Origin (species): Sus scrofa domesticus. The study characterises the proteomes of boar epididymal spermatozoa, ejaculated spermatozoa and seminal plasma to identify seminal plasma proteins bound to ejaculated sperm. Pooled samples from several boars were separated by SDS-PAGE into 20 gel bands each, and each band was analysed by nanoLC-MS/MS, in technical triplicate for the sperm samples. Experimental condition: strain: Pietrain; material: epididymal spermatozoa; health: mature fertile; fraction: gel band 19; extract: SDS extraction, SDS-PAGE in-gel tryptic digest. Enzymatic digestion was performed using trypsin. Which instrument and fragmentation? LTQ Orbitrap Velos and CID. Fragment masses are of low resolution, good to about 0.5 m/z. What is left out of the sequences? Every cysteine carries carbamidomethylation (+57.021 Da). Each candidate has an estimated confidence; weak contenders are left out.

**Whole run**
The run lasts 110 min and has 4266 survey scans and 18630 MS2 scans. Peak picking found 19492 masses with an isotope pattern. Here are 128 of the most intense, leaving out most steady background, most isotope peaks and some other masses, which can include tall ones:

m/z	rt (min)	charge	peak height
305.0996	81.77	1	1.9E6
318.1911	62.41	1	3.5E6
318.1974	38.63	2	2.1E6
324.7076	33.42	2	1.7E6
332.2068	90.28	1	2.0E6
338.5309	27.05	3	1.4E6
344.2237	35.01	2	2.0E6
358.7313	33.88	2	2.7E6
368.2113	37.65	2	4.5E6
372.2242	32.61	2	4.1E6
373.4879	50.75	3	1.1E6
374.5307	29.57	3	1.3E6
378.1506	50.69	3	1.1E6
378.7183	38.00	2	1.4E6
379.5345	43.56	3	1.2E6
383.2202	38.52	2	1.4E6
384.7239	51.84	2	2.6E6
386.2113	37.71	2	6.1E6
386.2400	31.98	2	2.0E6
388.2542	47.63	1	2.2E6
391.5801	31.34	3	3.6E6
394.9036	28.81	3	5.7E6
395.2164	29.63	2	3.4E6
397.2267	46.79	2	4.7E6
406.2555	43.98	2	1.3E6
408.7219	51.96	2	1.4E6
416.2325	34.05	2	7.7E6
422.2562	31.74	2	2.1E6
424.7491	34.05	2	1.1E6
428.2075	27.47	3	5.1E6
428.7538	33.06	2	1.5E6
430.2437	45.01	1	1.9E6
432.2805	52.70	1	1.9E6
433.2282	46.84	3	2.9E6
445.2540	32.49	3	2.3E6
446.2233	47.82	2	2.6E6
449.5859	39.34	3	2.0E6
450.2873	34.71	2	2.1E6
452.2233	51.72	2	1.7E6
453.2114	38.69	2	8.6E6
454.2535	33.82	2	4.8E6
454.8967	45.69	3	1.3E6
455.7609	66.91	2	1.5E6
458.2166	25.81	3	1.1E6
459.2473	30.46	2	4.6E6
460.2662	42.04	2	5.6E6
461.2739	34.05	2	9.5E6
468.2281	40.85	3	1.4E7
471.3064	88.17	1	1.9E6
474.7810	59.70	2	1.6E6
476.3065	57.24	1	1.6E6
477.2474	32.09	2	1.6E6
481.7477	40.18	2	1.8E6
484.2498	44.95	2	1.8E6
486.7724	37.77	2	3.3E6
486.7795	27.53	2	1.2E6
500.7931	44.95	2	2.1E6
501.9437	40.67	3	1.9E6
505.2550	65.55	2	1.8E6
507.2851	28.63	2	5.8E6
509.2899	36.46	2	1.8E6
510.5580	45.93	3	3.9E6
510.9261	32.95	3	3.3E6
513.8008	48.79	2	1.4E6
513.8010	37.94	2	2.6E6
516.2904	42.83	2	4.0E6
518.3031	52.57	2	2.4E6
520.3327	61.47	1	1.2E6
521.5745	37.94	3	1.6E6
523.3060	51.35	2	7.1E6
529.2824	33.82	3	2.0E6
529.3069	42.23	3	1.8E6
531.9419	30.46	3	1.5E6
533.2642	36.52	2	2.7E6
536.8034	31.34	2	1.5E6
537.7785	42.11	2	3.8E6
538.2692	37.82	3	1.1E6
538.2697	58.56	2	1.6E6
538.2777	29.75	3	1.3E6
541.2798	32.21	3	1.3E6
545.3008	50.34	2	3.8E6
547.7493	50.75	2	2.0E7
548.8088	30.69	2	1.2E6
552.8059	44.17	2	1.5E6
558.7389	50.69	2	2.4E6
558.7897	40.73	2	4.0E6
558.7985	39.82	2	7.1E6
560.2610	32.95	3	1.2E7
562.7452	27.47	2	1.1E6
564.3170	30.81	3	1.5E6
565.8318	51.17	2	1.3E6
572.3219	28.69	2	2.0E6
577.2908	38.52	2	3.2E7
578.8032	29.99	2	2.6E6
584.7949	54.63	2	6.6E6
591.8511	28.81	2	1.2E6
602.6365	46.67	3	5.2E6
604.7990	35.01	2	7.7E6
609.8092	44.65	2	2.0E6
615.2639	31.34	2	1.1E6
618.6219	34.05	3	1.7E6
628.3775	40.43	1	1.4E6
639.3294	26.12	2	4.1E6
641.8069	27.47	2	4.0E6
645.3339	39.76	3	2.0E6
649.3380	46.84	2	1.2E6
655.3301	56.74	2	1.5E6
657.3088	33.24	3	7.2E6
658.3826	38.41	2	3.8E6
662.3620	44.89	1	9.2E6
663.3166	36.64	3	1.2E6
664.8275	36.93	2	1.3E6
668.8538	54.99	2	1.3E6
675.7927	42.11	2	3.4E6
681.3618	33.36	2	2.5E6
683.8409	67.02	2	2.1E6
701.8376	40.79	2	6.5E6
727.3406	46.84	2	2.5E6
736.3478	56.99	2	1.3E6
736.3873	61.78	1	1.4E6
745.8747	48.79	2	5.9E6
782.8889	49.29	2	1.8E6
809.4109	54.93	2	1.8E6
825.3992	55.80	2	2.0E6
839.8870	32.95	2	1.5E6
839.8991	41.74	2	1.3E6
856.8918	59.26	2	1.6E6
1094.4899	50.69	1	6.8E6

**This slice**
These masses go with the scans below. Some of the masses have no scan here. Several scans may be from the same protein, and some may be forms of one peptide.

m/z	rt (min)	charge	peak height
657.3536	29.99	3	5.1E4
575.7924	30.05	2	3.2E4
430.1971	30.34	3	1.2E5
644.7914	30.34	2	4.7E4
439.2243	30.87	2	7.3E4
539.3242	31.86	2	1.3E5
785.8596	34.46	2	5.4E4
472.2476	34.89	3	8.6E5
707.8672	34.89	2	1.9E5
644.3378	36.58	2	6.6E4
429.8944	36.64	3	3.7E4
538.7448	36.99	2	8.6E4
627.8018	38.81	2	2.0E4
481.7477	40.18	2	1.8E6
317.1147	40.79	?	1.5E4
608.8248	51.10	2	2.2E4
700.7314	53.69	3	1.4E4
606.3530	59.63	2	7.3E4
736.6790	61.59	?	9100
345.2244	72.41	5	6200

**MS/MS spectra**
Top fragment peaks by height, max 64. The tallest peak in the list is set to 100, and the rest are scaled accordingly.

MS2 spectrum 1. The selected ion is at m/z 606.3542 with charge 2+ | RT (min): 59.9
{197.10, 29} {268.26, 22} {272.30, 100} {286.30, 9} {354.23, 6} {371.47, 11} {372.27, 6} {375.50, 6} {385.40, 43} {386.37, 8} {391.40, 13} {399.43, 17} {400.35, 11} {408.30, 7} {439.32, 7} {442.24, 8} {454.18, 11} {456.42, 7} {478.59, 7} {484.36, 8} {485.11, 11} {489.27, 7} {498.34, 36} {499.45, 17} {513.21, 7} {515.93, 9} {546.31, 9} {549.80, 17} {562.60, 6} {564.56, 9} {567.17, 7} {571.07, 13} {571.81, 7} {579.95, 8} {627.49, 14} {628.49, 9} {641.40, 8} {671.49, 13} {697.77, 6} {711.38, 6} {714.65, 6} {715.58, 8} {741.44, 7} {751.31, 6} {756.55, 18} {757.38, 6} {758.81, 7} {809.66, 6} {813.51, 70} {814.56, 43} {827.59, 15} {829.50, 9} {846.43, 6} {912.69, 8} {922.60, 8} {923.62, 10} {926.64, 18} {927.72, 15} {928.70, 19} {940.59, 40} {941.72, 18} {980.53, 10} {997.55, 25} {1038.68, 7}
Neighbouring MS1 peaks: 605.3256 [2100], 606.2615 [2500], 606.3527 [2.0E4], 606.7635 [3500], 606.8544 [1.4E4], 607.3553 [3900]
Fragment annotation:
* 272.30 = y2 +PR
* 385.40 = y3 +L
* 498.34 = y4 +L
* 627.49 = y5 +E
* 756.55 = y6 +E
* 813.51 = y7 +G
* 926.64 = y8 +I
* 997.55 = y9 +A
* 286.30 = b3 +ITA
* 399.43 = b4 +I
* 456.42 = b5 +G
* 827.59 = b8 +EEL
* 940.59 = b9 +L
* 268.26 = b3-H2O
* 439.32 = b5-NH3
* 809.66 = b8-H2O
* 922.60 = b9-H2O
* 371.47 = a4
* 912.69 = a9
* 386.37 = y3 isotope
* 757.38 = y6 isotope
* 814.56 = y7 isotope
* 941.72 = b9 isotope
Rank 1: ITAIGEELLPR (99%)

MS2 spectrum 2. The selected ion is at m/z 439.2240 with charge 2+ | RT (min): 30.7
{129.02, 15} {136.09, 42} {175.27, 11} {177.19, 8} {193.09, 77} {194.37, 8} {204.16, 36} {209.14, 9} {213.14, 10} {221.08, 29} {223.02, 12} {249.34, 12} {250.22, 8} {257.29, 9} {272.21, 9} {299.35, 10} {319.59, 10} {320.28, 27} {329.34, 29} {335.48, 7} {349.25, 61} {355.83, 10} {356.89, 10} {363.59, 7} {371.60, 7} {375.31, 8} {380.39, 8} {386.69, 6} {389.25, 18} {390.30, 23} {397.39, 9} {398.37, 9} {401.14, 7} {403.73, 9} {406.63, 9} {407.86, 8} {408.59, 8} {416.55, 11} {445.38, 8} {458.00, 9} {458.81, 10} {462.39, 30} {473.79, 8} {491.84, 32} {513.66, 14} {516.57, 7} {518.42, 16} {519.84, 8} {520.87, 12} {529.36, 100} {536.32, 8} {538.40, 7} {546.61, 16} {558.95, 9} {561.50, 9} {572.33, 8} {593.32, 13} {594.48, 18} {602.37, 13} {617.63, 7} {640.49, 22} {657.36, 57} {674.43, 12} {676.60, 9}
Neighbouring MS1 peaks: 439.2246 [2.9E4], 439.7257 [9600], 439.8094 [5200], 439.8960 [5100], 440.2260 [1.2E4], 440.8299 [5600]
Fragment annotation:
* 204.16 = y2 +GK
* 529.36 = y5 +LPD
* 657.36 = y6 +Q
* 329.34 = y6 2+
* 221.08 = b2 +GY
* 349.25 = b3 +Q
* 462.39 = b4 +L
* 674.43 = b6 +PD
* 193.09 = a2
* 136.09 = imm Y
Rank 1: GYQLPDGK (98%)

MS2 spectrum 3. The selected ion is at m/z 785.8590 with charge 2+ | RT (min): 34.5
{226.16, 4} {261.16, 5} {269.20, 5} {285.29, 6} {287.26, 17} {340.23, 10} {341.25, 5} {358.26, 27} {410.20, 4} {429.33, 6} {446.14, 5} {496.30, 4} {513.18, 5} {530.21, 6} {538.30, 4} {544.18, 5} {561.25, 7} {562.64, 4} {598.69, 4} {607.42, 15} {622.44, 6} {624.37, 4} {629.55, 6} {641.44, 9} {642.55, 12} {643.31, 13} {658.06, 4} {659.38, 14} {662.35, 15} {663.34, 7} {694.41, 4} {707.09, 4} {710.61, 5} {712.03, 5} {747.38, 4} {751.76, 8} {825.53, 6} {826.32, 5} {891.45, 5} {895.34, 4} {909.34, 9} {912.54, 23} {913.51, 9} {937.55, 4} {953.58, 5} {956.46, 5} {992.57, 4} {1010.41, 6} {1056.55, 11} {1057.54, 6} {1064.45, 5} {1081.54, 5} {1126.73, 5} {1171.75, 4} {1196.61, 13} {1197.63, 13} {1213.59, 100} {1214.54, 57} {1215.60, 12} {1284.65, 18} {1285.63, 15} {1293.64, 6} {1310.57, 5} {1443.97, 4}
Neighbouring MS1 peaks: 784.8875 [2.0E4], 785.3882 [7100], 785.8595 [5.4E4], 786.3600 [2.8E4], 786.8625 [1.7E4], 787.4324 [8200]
Fragment annotation:
* 261.16 = y2 +KN
* 561.25 = y5 +DAN
* 662.35 = y6 +T
* 825.53 = y7 +Y
* 912.54 = y8 +S
* 1213.59 = y11 +PGF
* 607.42 = y11 2+
* 1284.65 = y12 +A
* 707.09 = y13 2+ +Q
* 287.26 = b3 +TGQ
* 358.26 = b4 +A
* 659.38 = b7 +PGF
* 909.34 = b9 +SY
* 1010.41 = b10 +T
* 1196.61 = b12 +DA
* 1310.57 = b13 +N
* 429.33 = y4-NH3
* 895.34 = y8-NH3
* 269.20 = b3-H2O
* 340.23 = b4-H2O
* 641.44 = b7-H2O
* 891.45 = b9-H2O
* 992.57 = b10-H2O
* 1293.64 = b13-NH3
* 663.34 = y6 isotope
* 913.51 = y8 isotope
* 1214.54 = y11 isotope
* 1285.63 = y12 isotope
Rank 1: TGQAPGFSYTDANKN (99%)

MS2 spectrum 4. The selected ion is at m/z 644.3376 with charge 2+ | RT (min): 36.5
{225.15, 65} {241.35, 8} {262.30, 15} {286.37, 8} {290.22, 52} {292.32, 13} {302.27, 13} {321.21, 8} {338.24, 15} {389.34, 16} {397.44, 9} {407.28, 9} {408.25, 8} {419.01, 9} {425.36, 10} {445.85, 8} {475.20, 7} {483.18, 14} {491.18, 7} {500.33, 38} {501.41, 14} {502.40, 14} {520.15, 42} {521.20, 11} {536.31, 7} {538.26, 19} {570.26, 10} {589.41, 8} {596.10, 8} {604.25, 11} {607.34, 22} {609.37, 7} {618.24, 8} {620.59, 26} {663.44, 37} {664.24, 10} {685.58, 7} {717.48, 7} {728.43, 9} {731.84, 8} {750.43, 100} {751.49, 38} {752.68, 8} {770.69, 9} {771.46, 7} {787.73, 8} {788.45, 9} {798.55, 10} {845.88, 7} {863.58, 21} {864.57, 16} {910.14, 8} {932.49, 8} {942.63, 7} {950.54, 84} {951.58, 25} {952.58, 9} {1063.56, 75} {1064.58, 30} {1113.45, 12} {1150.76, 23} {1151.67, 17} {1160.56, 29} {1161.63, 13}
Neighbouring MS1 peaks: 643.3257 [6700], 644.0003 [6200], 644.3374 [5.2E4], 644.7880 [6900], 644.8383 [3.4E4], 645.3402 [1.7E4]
Fragment annotation:
* 500.33 = y4
* 663.44 = y5 +Y
* 750.43 = y6 +S
* 863.58 = y7 +I
* 950.54 = y8 +S
* 1063.56 = y9 +L
* 1150.76 = y10 +S
* 225.15 = b2 +HS
* 338.24 = b3 +L
* 425.36 = b4 +S
* 538.26 = b5 +I
* 788.45 = b7 +SY
* 932.49 = y8-H2O
* 407.28 = b4-H2O
* 607.34 = b6-H2O
* 501.41 = y4 isotope
* 664.24 = y5 isotope
* 751.49 = y6 isotope
* 951.58 = y8 isotope
* 1064.58 = y9 isotope
* 1151.67 = y10 isotope
Rank 1: HSLSISYPVER (99%)

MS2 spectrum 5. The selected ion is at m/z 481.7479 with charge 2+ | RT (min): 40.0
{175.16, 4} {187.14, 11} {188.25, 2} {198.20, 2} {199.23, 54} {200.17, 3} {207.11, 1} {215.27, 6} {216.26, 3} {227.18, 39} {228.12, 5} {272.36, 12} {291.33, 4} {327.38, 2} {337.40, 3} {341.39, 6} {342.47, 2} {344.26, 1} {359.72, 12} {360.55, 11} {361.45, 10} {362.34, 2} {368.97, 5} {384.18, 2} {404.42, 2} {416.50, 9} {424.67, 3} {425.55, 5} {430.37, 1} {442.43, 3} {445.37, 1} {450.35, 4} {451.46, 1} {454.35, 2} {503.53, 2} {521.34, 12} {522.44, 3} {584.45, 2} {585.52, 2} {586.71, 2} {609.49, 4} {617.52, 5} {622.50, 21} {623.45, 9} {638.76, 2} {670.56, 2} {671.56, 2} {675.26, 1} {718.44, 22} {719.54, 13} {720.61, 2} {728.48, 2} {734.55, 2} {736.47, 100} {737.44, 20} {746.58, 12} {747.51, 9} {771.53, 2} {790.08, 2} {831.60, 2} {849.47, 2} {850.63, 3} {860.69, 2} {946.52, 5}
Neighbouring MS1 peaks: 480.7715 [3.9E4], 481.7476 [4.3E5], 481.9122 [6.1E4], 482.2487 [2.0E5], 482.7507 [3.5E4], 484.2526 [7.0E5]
Fragment annotation:
* 175.16 = y1 +R
* 521.34 = y3 +CW
* 622.50 = y4 +T
* 736.47 = y5 +N
* 368.97 = y5 2+
* 227.18 = b2 +LL
* 341.39 = b3 +N
* 442.43 = b4 +T
* 718.44 = y5-H2O
* 416.50 = y6-H2O 2+
* 199.23 = a2
* 522.44 = y3 isotope
* 623.45 = y4 isotope
* 719.54 = y5-H2O isotope
* 737.44 = y5 isotope
Rank 1: LLNTCWR (99%)

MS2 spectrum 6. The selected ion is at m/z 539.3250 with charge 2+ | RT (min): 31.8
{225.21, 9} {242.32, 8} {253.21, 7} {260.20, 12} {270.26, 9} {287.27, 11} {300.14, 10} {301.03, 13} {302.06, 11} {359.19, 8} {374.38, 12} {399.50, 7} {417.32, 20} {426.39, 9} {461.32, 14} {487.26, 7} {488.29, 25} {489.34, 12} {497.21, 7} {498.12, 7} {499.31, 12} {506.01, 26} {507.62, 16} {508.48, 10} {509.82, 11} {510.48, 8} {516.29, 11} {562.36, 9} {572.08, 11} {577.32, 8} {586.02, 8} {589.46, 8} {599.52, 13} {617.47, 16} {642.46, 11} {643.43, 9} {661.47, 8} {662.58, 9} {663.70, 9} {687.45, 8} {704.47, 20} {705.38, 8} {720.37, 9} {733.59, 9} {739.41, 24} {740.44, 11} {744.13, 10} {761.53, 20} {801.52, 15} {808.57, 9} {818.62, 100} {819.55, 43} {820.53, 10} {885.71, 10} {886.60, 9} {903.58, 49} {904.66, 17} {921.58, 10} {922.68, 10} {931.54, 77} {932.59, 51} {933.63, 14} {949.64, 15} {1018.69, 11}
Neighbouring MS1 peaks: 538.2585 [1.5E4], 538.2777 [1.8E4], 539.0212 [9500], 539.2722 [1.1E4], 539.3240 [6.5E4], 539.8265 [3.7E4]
Fragment annotation:
* 260.20 = y2 +LK
* 374.38 = y4 +GG
* 461.32 = y5 +S
* 562.36 = y6 +T
* 661.47 = y7 +V
* 808.57 = y8 +F
* 921.58 = y9 +L
* 270.26 = b2 +RL
* 417.32 = b3 +F
* 516.29 = b4 +V
* 617.47 = b5 +T
* 704.47 = b6 +S
* 761.53 = b7 +G
* 818.62 = b8 +G
* 931.54 = b9 +L
* 253.21 = b2-NH3
* 399.50 = b3-H2O
* 499.31 = b4-NH3
* 687.45 = b6-NH3
* 801.52 = b8-NH3
* 589.46 = a5
* 242.32 = a2 or y2-H2O
* 903.58 = a9 or y9-H2O
* 705.38 = b6 isotope
* 819.55 = b8 isotope
* 932.59 = b9 isotope
Rank 1: RLFVTSGGLK (99%)

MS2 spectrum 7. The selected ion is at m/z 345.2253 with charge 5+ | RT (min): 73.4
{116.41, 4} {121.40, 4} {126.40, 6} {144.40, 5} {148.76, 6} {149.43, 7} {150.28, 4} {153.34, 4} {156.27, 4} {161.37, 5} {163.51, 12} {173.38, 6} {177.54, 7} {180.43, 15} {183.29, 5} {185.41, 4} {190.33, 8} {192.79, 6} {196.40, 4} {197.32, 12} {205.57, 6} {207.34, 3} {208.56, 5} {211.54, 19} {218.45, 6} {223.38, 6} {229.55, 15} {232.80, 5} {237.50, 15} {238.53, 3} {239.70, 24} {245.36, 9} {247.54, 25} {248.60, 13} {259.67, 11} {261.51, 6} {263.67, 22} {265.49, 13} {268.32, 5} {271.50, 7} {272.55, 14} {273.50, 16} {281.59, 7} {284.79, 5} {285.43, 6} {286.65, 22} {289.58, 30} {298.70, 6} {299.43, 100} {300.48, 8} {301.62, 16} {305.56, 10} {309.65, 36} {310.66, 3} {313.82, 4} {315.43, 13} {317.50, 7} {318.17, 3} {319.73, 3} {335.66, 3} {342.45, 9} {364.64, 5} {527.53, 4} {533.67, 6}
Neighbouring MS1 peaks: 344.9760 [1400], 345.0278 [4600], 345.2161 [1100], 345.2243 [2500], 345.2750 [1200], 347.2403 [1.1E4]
Fragment annotation: no assignments
Rank 1: no reliable match

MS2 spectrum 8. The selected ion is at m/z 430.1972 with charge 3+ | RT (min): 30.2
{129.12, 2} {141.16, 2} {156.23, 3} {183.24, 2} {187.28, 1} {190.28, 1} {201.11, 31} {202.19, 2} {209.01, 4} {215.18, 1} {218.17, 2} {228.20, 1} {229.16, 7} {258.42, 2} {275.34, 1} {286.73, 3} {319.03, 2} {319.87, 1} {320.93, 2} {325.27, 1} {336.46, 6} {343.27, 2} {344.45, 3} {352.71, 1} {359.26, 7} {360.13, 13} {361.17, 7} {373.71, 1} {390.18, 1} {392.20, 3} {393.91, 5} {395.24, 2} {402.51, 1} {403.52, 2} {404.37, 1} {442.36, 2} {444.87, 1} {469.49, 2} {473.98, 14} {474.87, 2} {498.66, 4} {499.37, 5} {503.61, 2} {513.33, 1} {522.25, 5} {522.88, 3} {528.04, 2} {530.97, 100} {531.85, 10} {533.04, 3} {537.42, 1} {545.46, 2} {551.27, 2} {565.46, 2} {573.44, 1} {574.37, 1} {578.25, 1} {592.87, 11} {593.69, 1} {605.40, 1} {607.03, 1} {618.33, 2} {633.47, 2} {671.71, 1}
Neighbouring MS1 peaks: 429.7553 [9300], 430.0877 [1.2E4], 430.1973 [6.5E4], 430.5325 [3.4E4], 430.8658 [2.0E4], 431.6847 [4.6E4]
Fragment annotation:
* 336.46 = y5 2+
* 393.91 = y6 2+ +D
* 473.98 = y7 2+ +C
* 530.97 = y8 2+ +N
* 229.16 = b2 +DI
* 359.26 = b6 2+
* 201.11 = a2
Rank 1: DINCDVM(+15.99)IHR (98%)

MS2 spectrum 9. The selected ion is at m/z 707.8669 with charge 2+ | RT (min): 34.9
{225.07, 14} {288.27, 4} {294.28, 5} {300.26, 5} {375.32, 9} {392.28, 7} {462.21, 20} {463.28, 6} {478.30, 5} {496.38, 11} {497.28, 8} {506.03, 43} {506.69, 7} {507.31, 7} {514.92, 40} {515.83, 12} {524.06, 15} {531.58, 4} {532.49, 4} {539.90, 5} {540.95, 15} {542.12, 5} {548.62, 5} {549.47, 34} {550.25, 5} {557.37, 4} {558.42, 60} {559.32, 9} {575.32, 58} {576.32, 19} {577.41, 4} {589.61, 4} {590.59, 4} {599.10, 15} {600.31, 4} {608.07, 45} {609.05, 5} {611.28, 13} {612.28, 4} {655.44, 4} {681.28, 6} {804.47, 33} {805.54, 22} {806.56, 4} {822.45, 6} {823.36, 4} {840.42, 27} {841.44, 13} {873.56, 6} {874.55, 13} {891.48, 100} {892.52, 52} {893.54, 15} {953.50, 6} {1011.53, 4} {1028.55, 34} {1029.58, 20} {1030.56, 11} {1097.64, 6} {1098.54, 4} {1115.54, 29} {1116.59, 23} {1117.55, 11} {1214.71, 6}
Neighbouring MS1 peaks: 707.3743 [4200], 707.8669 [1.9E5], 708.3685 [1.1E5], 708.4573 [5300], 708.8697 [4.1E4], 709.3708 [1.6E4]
Fragment annotation:
* 288.27 = y2 +LR
* 375.32 = y3 +S
* 462.21 = y4 +S
* 575.32 = y5 +L
* 804.47 = y7 +ND
* 891.48 = y8 +S
* 1028.55 = y9 +H
* 514.92 = y9 2+
* 1115.54 = y10 +S
* 558.42 = y10 2+
* 1214.71 = y11 +V
* 608.07 = y11 2+
* 300.26 = b3 +SLV
* 611.28 = b6 +SHS
* 840.42 = b8 +ND
* 953.50 = b9 +L
* 557.37 = y5-H2O
* 873.56 = y8-H2O
* 1011.53 = y9-NH3
* 1097.64 = y10-H2O
* 549.47 = y10-H2O 2+
* 822.45 = b8-H2O
* 496.38 = a5
* 463.28 = y4 isotope
* 576.32 = y5 isotope
* 612.28 = b6 isotope
* 805.54 = y7 isotope
* 841.44 = b8 isotope
* 892.52 = y8 isotope
* 1029.58 = y9 isotope
* 1116.59 = y10 isotope
Rank 1: SLVSHSNDLSSLR (99%)

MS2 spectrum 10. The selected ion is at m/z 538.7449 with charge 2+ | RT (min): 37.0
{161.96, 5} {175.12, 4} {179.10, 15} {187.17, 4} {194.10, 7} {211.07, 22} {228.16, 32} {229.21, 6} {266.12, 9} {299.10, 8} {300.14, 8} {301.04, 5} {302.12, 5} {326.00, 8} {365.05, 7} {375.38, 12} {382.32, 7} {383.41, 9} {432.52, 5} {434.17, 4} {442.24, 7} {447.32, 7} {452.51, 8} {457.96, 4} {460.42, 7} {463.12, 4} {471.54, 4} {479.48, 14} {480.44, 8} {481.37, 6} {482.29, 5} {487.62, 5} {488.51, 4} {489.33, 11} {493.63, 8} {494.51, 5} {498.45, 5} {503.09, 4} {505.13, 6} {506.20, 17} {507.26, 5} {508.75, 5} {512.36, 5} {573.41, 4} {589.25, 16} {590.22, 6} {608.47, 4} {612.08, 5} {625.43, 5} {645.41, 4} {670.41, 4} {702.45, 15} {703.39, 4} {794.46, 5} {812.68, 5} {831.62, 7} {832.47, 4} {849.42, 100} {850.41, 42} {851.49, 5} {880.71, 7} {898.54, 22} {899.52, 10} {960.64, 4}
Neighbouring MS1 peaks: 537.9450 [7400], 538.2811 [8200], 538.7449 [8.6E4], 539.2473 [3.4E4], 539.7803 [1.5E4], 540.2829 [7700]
Fragment annotation:
* 179.10 = y1 +C
* 266.12 = y2 +S
* 589.25 = y5 +HEG
* 702.45 = y6 +L
* 849.42 = y7 +F
* 489.33 = y8 2+ +Q
* 228.16 = b2 +VQ
* 375.38 = b3 +F
* 625.43 = b5 +LH
* 898.54 = b8 +EGS
* 434.17 = y4-H2O
* 211.07 = b2-NH3
* 608.47 = b5-NH3
* 794.46 = b7-NH3
* 590.22 = y5 isotope
* 703.39 = y6 isotope
* 850.41 = y7 isotope
* 899.52 = b8 isotope
Rank 1: VQFLHEGSC (99%)

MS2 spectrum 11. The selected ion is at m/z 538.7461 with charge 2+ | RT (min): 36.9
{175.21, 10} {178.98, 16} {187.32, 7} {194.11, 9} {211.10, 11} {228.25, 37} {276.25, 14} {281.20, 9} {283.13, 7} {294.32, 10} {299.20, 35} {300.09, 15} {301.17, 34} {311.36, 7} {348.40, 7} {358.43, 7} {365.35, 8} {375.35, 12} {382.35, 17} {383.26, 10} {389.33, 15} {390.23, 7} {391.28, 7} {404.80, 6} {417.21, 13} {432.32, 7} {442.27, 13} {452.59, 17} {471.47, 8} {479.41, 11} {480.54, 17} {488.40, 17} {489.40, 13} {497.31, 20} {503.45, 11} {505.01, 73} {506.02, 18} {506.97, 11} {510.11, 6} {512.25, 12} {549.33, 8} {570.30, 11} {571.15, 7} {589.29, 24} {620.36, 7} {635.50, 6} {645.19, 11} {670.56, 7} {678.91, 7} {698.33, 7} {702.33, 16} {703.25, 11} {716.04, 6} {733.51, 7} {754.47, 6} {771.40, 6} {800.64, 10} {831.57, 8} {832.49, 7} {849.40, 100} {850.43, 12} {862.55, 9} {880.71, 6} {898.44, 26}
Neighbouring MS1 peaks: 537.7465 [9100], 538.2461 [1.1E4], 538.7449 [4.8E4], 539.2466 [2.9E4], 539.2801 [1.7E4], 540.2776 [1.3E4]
The same precursor as scan 10 and at about the same time. Recurring here: scan 10's b2, b3, b8, y1, y5, y6 and y7.
Fragment annotation:
* 178.98 = y1 +C
* 589.29 = y5
* 702.33 = y6 +L
* 849.40 = y7 +F
* 228.25 = b2 +VQ
* 375.35 = b3 +F
* 488.40 = b4 +L
* 754.47 = b6 +HE
* 898.44 = b8 +GS
* 831.57 = y7-H2O
* 211.10 = b2-NH3
* 471.47 = b4-NH3
* 850.43 = y7 isotope
Rank 1: VQFLHEGSC (99%)

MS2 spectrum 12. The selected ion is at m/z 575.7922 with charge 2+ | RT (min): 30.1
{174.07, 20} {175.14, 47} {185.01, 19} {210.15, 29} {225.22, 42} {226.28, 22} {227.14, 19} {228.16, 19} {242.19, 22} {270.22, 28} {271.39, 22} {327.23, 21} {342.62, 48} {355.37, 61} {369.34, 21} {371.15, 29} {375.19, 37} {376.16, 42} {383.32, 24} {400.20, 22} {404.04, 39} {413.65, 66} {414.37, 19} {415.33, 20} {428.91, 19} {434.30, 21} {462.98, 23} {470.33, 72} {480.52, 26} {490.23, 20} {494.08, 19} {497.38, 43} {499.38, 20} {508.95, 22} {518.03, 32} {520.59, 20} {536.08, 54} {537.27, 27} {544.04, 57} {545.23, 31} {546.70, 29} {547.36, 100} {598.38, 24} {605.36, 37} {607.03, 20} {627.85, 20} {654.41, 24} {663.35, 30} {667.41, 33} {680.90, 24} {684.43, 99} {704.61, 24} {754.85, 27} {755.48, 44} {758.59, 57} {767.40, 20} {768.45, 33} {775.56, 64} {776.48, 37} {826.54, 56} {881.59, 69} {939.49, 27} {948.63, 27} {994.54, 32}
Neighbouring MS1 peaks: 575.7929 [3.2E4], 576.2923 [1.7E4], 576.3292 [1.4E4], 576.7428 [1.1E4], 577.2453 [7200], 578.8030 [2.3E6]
Fragment annotation:
* 175.14 = y1 +R
* 654.41 = y4 +TCW(+31.99)
* 768.45 = y5 +N
* 881.59 = y6 +L
* 994.54 = y7 +L
* 270.22 = b2 +RL
* 383.32 = b3 +L
* 497.38 = b4 +N
* 598.38 = b5 +T
* 758.59 = b6 +C
* 375.19 = y2-H2O
* 242.19 = a2
* 355.37 = a3
Rank 1: RLLNTCW(+31.99)R (90%)

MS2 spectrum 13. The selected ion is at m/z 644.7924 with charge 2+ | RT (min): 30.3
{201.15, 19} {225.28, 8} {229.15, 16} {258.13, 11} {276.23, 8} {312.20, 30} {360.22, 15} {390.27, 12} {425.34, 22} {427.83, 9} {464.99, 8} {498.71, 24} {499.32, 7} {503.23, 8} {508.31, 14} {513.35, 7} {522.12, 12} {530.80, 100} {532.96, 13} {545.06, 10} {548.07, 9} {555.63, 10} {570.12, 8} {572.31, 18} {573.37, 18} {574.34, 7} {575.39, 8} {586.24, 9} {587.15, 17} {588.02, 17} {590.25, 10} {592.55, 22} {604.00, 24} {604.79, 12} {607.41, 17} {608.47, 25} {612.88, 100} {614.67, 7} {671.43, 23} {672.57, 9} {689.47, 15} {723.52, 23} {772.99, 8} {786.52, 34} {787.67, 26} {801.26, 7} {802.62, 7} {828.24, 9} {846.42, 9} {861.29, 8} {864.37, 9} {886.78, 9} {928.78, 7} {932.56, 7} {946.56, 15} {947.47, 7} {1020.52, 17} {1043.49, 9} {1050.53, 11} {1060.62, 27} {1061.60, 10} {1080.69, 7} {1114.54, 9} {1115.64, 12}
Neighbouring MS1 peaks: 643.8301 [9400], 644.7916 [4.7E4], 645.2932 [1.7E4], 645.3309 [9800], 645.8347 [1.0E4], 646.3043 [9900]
Fragment annotation:
* 312.20 = y2 +HR
* 425.34 = y3 +I
* 572.31 = y4 +M(+15.99)
* 671.43 = y5 +V
* 786.52 = y6 +D
* 946.56 = y7 +C
* 1060.62 = y8 +N
* 530.80 = y8 2+
* 229.15 = b2 +DI
* 503.23 = b4 +NC
* 864.37 = b7 +DVM(+15.99)
* 1114.54 = b9 +IH
* 464.99 = y7-H2O 2+
* 1043.49 = y8-NH3
* 846.42 = b7-H2O
* 201.15 = a2
* 590.25 = a5
* 672.57 = y5 isotope
* 947.47 = y7 isotope
* 1061.60 = y8 isotope
Rank 1: DINCDVM(+15.99)IHR (99%)

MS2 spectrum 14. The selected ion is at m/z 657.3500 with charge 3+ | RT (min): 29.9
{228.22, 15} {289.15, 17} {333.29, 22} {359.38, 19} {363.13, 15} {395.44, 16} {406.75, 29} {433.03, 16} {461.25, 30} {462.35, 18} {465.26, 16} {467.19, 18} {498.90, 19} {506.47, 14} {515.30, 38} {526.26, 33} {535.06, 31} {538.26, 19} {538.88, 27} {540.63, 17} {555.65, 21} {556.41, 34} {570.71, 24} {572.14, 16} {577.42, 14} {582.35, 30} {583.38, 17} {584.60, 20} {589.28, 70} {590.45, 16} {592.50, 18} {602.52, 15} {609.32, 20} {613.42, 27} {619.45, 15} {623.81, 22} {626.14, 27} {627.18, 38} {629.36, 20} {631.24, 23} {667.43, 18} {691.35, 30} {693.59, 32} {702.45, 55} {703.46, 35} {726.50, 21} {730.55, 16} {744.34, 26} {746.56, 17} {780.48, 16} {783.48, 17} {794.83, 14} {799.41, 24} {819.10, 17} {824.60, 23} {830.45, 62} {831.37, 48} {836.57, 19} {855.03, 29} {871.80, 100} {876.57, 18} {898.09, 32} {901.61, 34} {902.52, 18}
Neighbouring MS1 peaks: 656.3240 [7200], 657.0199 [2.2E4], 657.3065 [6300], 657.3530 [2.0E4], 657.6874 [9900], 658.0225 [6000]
Fragment annotation:
* 333.29 = y3 +ASR
* 461.25 = y4 +Q
* 589.28 = y5 +Q
* 702.45 = y6 +L
* 830.45 = y7 +Q
* 901.61 = y8 +A
* 836.57 = y15 2+
* 871.80 = y16 2+ +A
* 228.22 = b2 +VK
* 744.34 = b7
* 535.06 = b10 2+ +PN(+0.98)L
* 691.35 = b13 2+ +AQL
* 855.03 = b16 2+ +QQA
* 526.26 = b10-H2O 2+
* 746.56 = b14-H2O 2+
* 629.36 = a6
* 590.45 = y5 isotope
* 902.52 = y8 isotope
Rank 1: VKADKDSPN(+0.98)LAQLQQASR (70%); alternatively VKADKDSPNLAQ(+0.98)LQQASR (20%)

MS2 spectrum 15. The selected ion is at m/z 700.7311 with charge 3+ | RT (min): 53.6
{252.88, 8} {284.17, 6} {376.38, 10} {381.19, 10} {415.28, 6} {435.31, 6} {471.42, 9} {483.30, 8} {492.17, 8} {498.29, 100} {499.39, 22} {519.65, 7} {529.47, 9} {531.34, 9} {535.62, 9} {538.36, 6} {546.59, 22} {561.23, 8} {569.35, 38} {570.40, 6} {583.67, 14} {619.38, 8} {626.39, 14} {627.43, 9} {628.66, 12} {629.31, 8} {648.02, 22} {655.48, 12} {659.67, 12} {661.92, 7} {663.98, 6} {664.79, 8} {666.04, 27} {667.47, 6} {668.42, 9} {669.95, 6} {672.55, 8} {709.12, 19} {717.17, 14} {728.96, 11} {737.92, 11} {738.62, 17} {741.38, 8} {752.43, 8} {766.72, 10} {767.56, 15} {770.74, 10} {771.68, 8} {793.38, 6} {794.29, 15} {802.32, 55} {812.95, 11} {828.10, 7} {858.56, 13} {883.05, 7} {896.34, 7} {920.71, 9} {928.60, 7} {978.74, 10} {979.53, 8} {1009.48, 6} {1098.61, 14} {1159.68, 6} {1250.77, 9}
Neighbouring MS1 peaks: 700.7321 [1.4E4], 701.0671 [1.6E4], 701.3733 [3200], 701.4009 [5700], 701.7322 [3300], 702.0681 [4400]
Fragment annotation:
* 498.29 = y4
* 569.35 = y5 +A
* 668.42 = y6 +V
* 767.56 = y7 +V
* 546.59 = y10 2+ +PVQ
* 737.92 = y14 2+
* 626.39 = b6
* 1009.48 = b10
* 667.47 = b13 2+ +PVQ
* 717.17 = b14 2+ +V
* 766.72 = b15 2+ +V
* 802.32 = b16 2+ +A
* 728.96 = y14-H2O 2+
* 828.10 = y16-H2O 2+
* 499.39 = y4 isotope
* 570.40 = y5 isotope
Rank 1: DIAKVVPANTPVQVVAPPER (90%)

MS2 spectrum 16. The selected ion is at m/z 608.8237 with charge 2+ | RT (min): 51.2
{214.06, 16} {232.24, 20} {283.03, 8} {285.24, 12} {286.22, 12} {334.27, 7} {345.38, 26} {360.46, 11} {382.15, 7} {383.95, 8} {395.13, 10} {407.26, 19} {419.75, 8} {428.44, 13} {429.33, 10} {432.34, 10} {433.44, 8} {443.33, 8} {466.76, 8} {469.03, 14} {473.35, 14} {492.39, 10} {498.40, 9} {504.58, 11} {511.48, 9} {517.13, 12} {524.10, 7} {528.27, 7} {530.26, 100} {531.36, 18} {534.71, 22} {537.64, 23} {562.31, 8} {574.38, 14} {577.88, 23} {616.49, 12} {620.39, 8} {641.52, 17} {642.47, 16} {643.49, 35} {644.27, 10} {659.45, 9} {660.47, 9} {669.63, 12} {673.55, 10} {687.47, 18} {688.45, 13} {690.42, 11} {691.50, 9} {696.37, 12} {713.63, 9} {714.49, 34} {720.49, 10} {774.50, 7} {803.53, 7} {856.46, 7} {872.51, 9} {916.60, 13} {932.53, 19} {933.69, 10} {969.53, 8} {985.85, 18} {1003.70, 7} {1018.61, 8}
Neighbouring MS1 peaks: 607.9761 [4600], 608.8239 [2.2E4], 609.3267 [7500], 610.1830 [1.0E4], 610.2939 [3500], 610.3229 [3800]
Fragment annotation:
* 232.24 = y2 +GR
* 345.38 = y3 +I
* 473.35 = y4 +Q
* 530.26 = y5 +G
* 643.49 = y6 +L
* 714.49 = y7 +A
* 932.53 = y8 +W(+31.99)
* 1003.70 = y9 +A
* 214.06 = b3 +AAA
* 285.24 = b4 +A
* 574.38 = b6 +W(+31.99)A
* 687.47 = b7 +L
* 872.51 = b9 +GQ
* 659.45 = a7
* 531.36 = y5 isotope
* 933.69 = y8 isotope
Rank 1: AAAAW(+31.99)ALGQIGR (90%)

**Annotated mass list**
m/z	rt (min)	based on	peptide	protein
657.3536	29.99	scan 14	VKADKDSPN(+0.98)LAQLQQASR (site uncertain)	HIP1
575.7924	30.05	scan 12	RLLNTCW(+31.99)R	Beta-defensin (A0A8D1V203)
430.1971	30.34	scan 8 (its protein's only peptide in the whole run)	DINCDVM(+15.99)IHR	PDZD9 (rests on one peptide)
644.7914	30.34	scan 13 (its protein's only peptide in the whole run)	DINCDVM(+15.99)IHR	PDZD9 (rests on one peptide)
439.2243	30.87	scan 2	GYQLPDGK	ACTRT3
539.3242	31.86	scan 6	RLFVTSGGLK	Sperm-associated antigen 6 (A0A8D1RJK4)
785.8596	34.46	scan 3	TGQAPGFSYTDANKN	CYCS
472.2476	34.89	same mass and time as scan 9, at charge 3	SLVSHSNDLSSLR	Sperm acrosome associated 9 (A0A4X1T5H9)
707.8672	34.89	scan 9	SLVSHSNDLSSLR	Sperm acrosome associated 9 (A0A4X1T5H9)
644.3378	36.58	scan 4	HSLSISYPVER	ACTRT3
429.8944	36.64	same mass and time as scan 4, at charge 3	HSLSISYPVER	ACTRT3
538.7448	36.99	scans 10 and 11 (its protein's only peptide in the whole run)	VQFLHEGSC	SPINK7 (rests on one peptide)
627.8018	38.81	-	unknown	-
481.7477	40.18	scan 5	LLNTCWR	Beta-defensin (A0A8D1V203)
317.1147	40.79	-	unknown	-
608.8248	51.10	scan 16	AAAAW(+31.99)ALGQIGR	Sperm-associated antigen 6 (A0A8D1RJK4)
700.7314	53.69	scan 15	DIAKVVPANTPVQVVAPPER	ACTRT3
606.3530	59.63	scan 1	ITAIGEELLPR	HIP1
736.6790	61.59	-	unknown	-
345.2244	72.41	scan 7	unknown	-

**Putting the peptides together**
- Scans 1 and 14: 2 peptides of Huntingtin-interacting protein 1 (HIP1, A0A0B8RZH9). These scans cover residues 733-743 and 896-913 of its 1010 residues.
- Scans 2, 4 and 15: 3 peptides of Actin related protein T3 (ACTRT3, A0A287BMQ2). These scans cover residues 85-95, 259-266 and 336-355 of its 395 residues.
- Scans 5 and 12: 2 peptides of Beta-defensin (A0A8D1V203). These scans cover residues 39-46 of its 84 residues.
- Scans 6 and 16: 2 peptides of Sperm-associated antigen 6 (A0A8D1RJK4). These scans cover residues 354-365 and 448-457 of its 509 residues.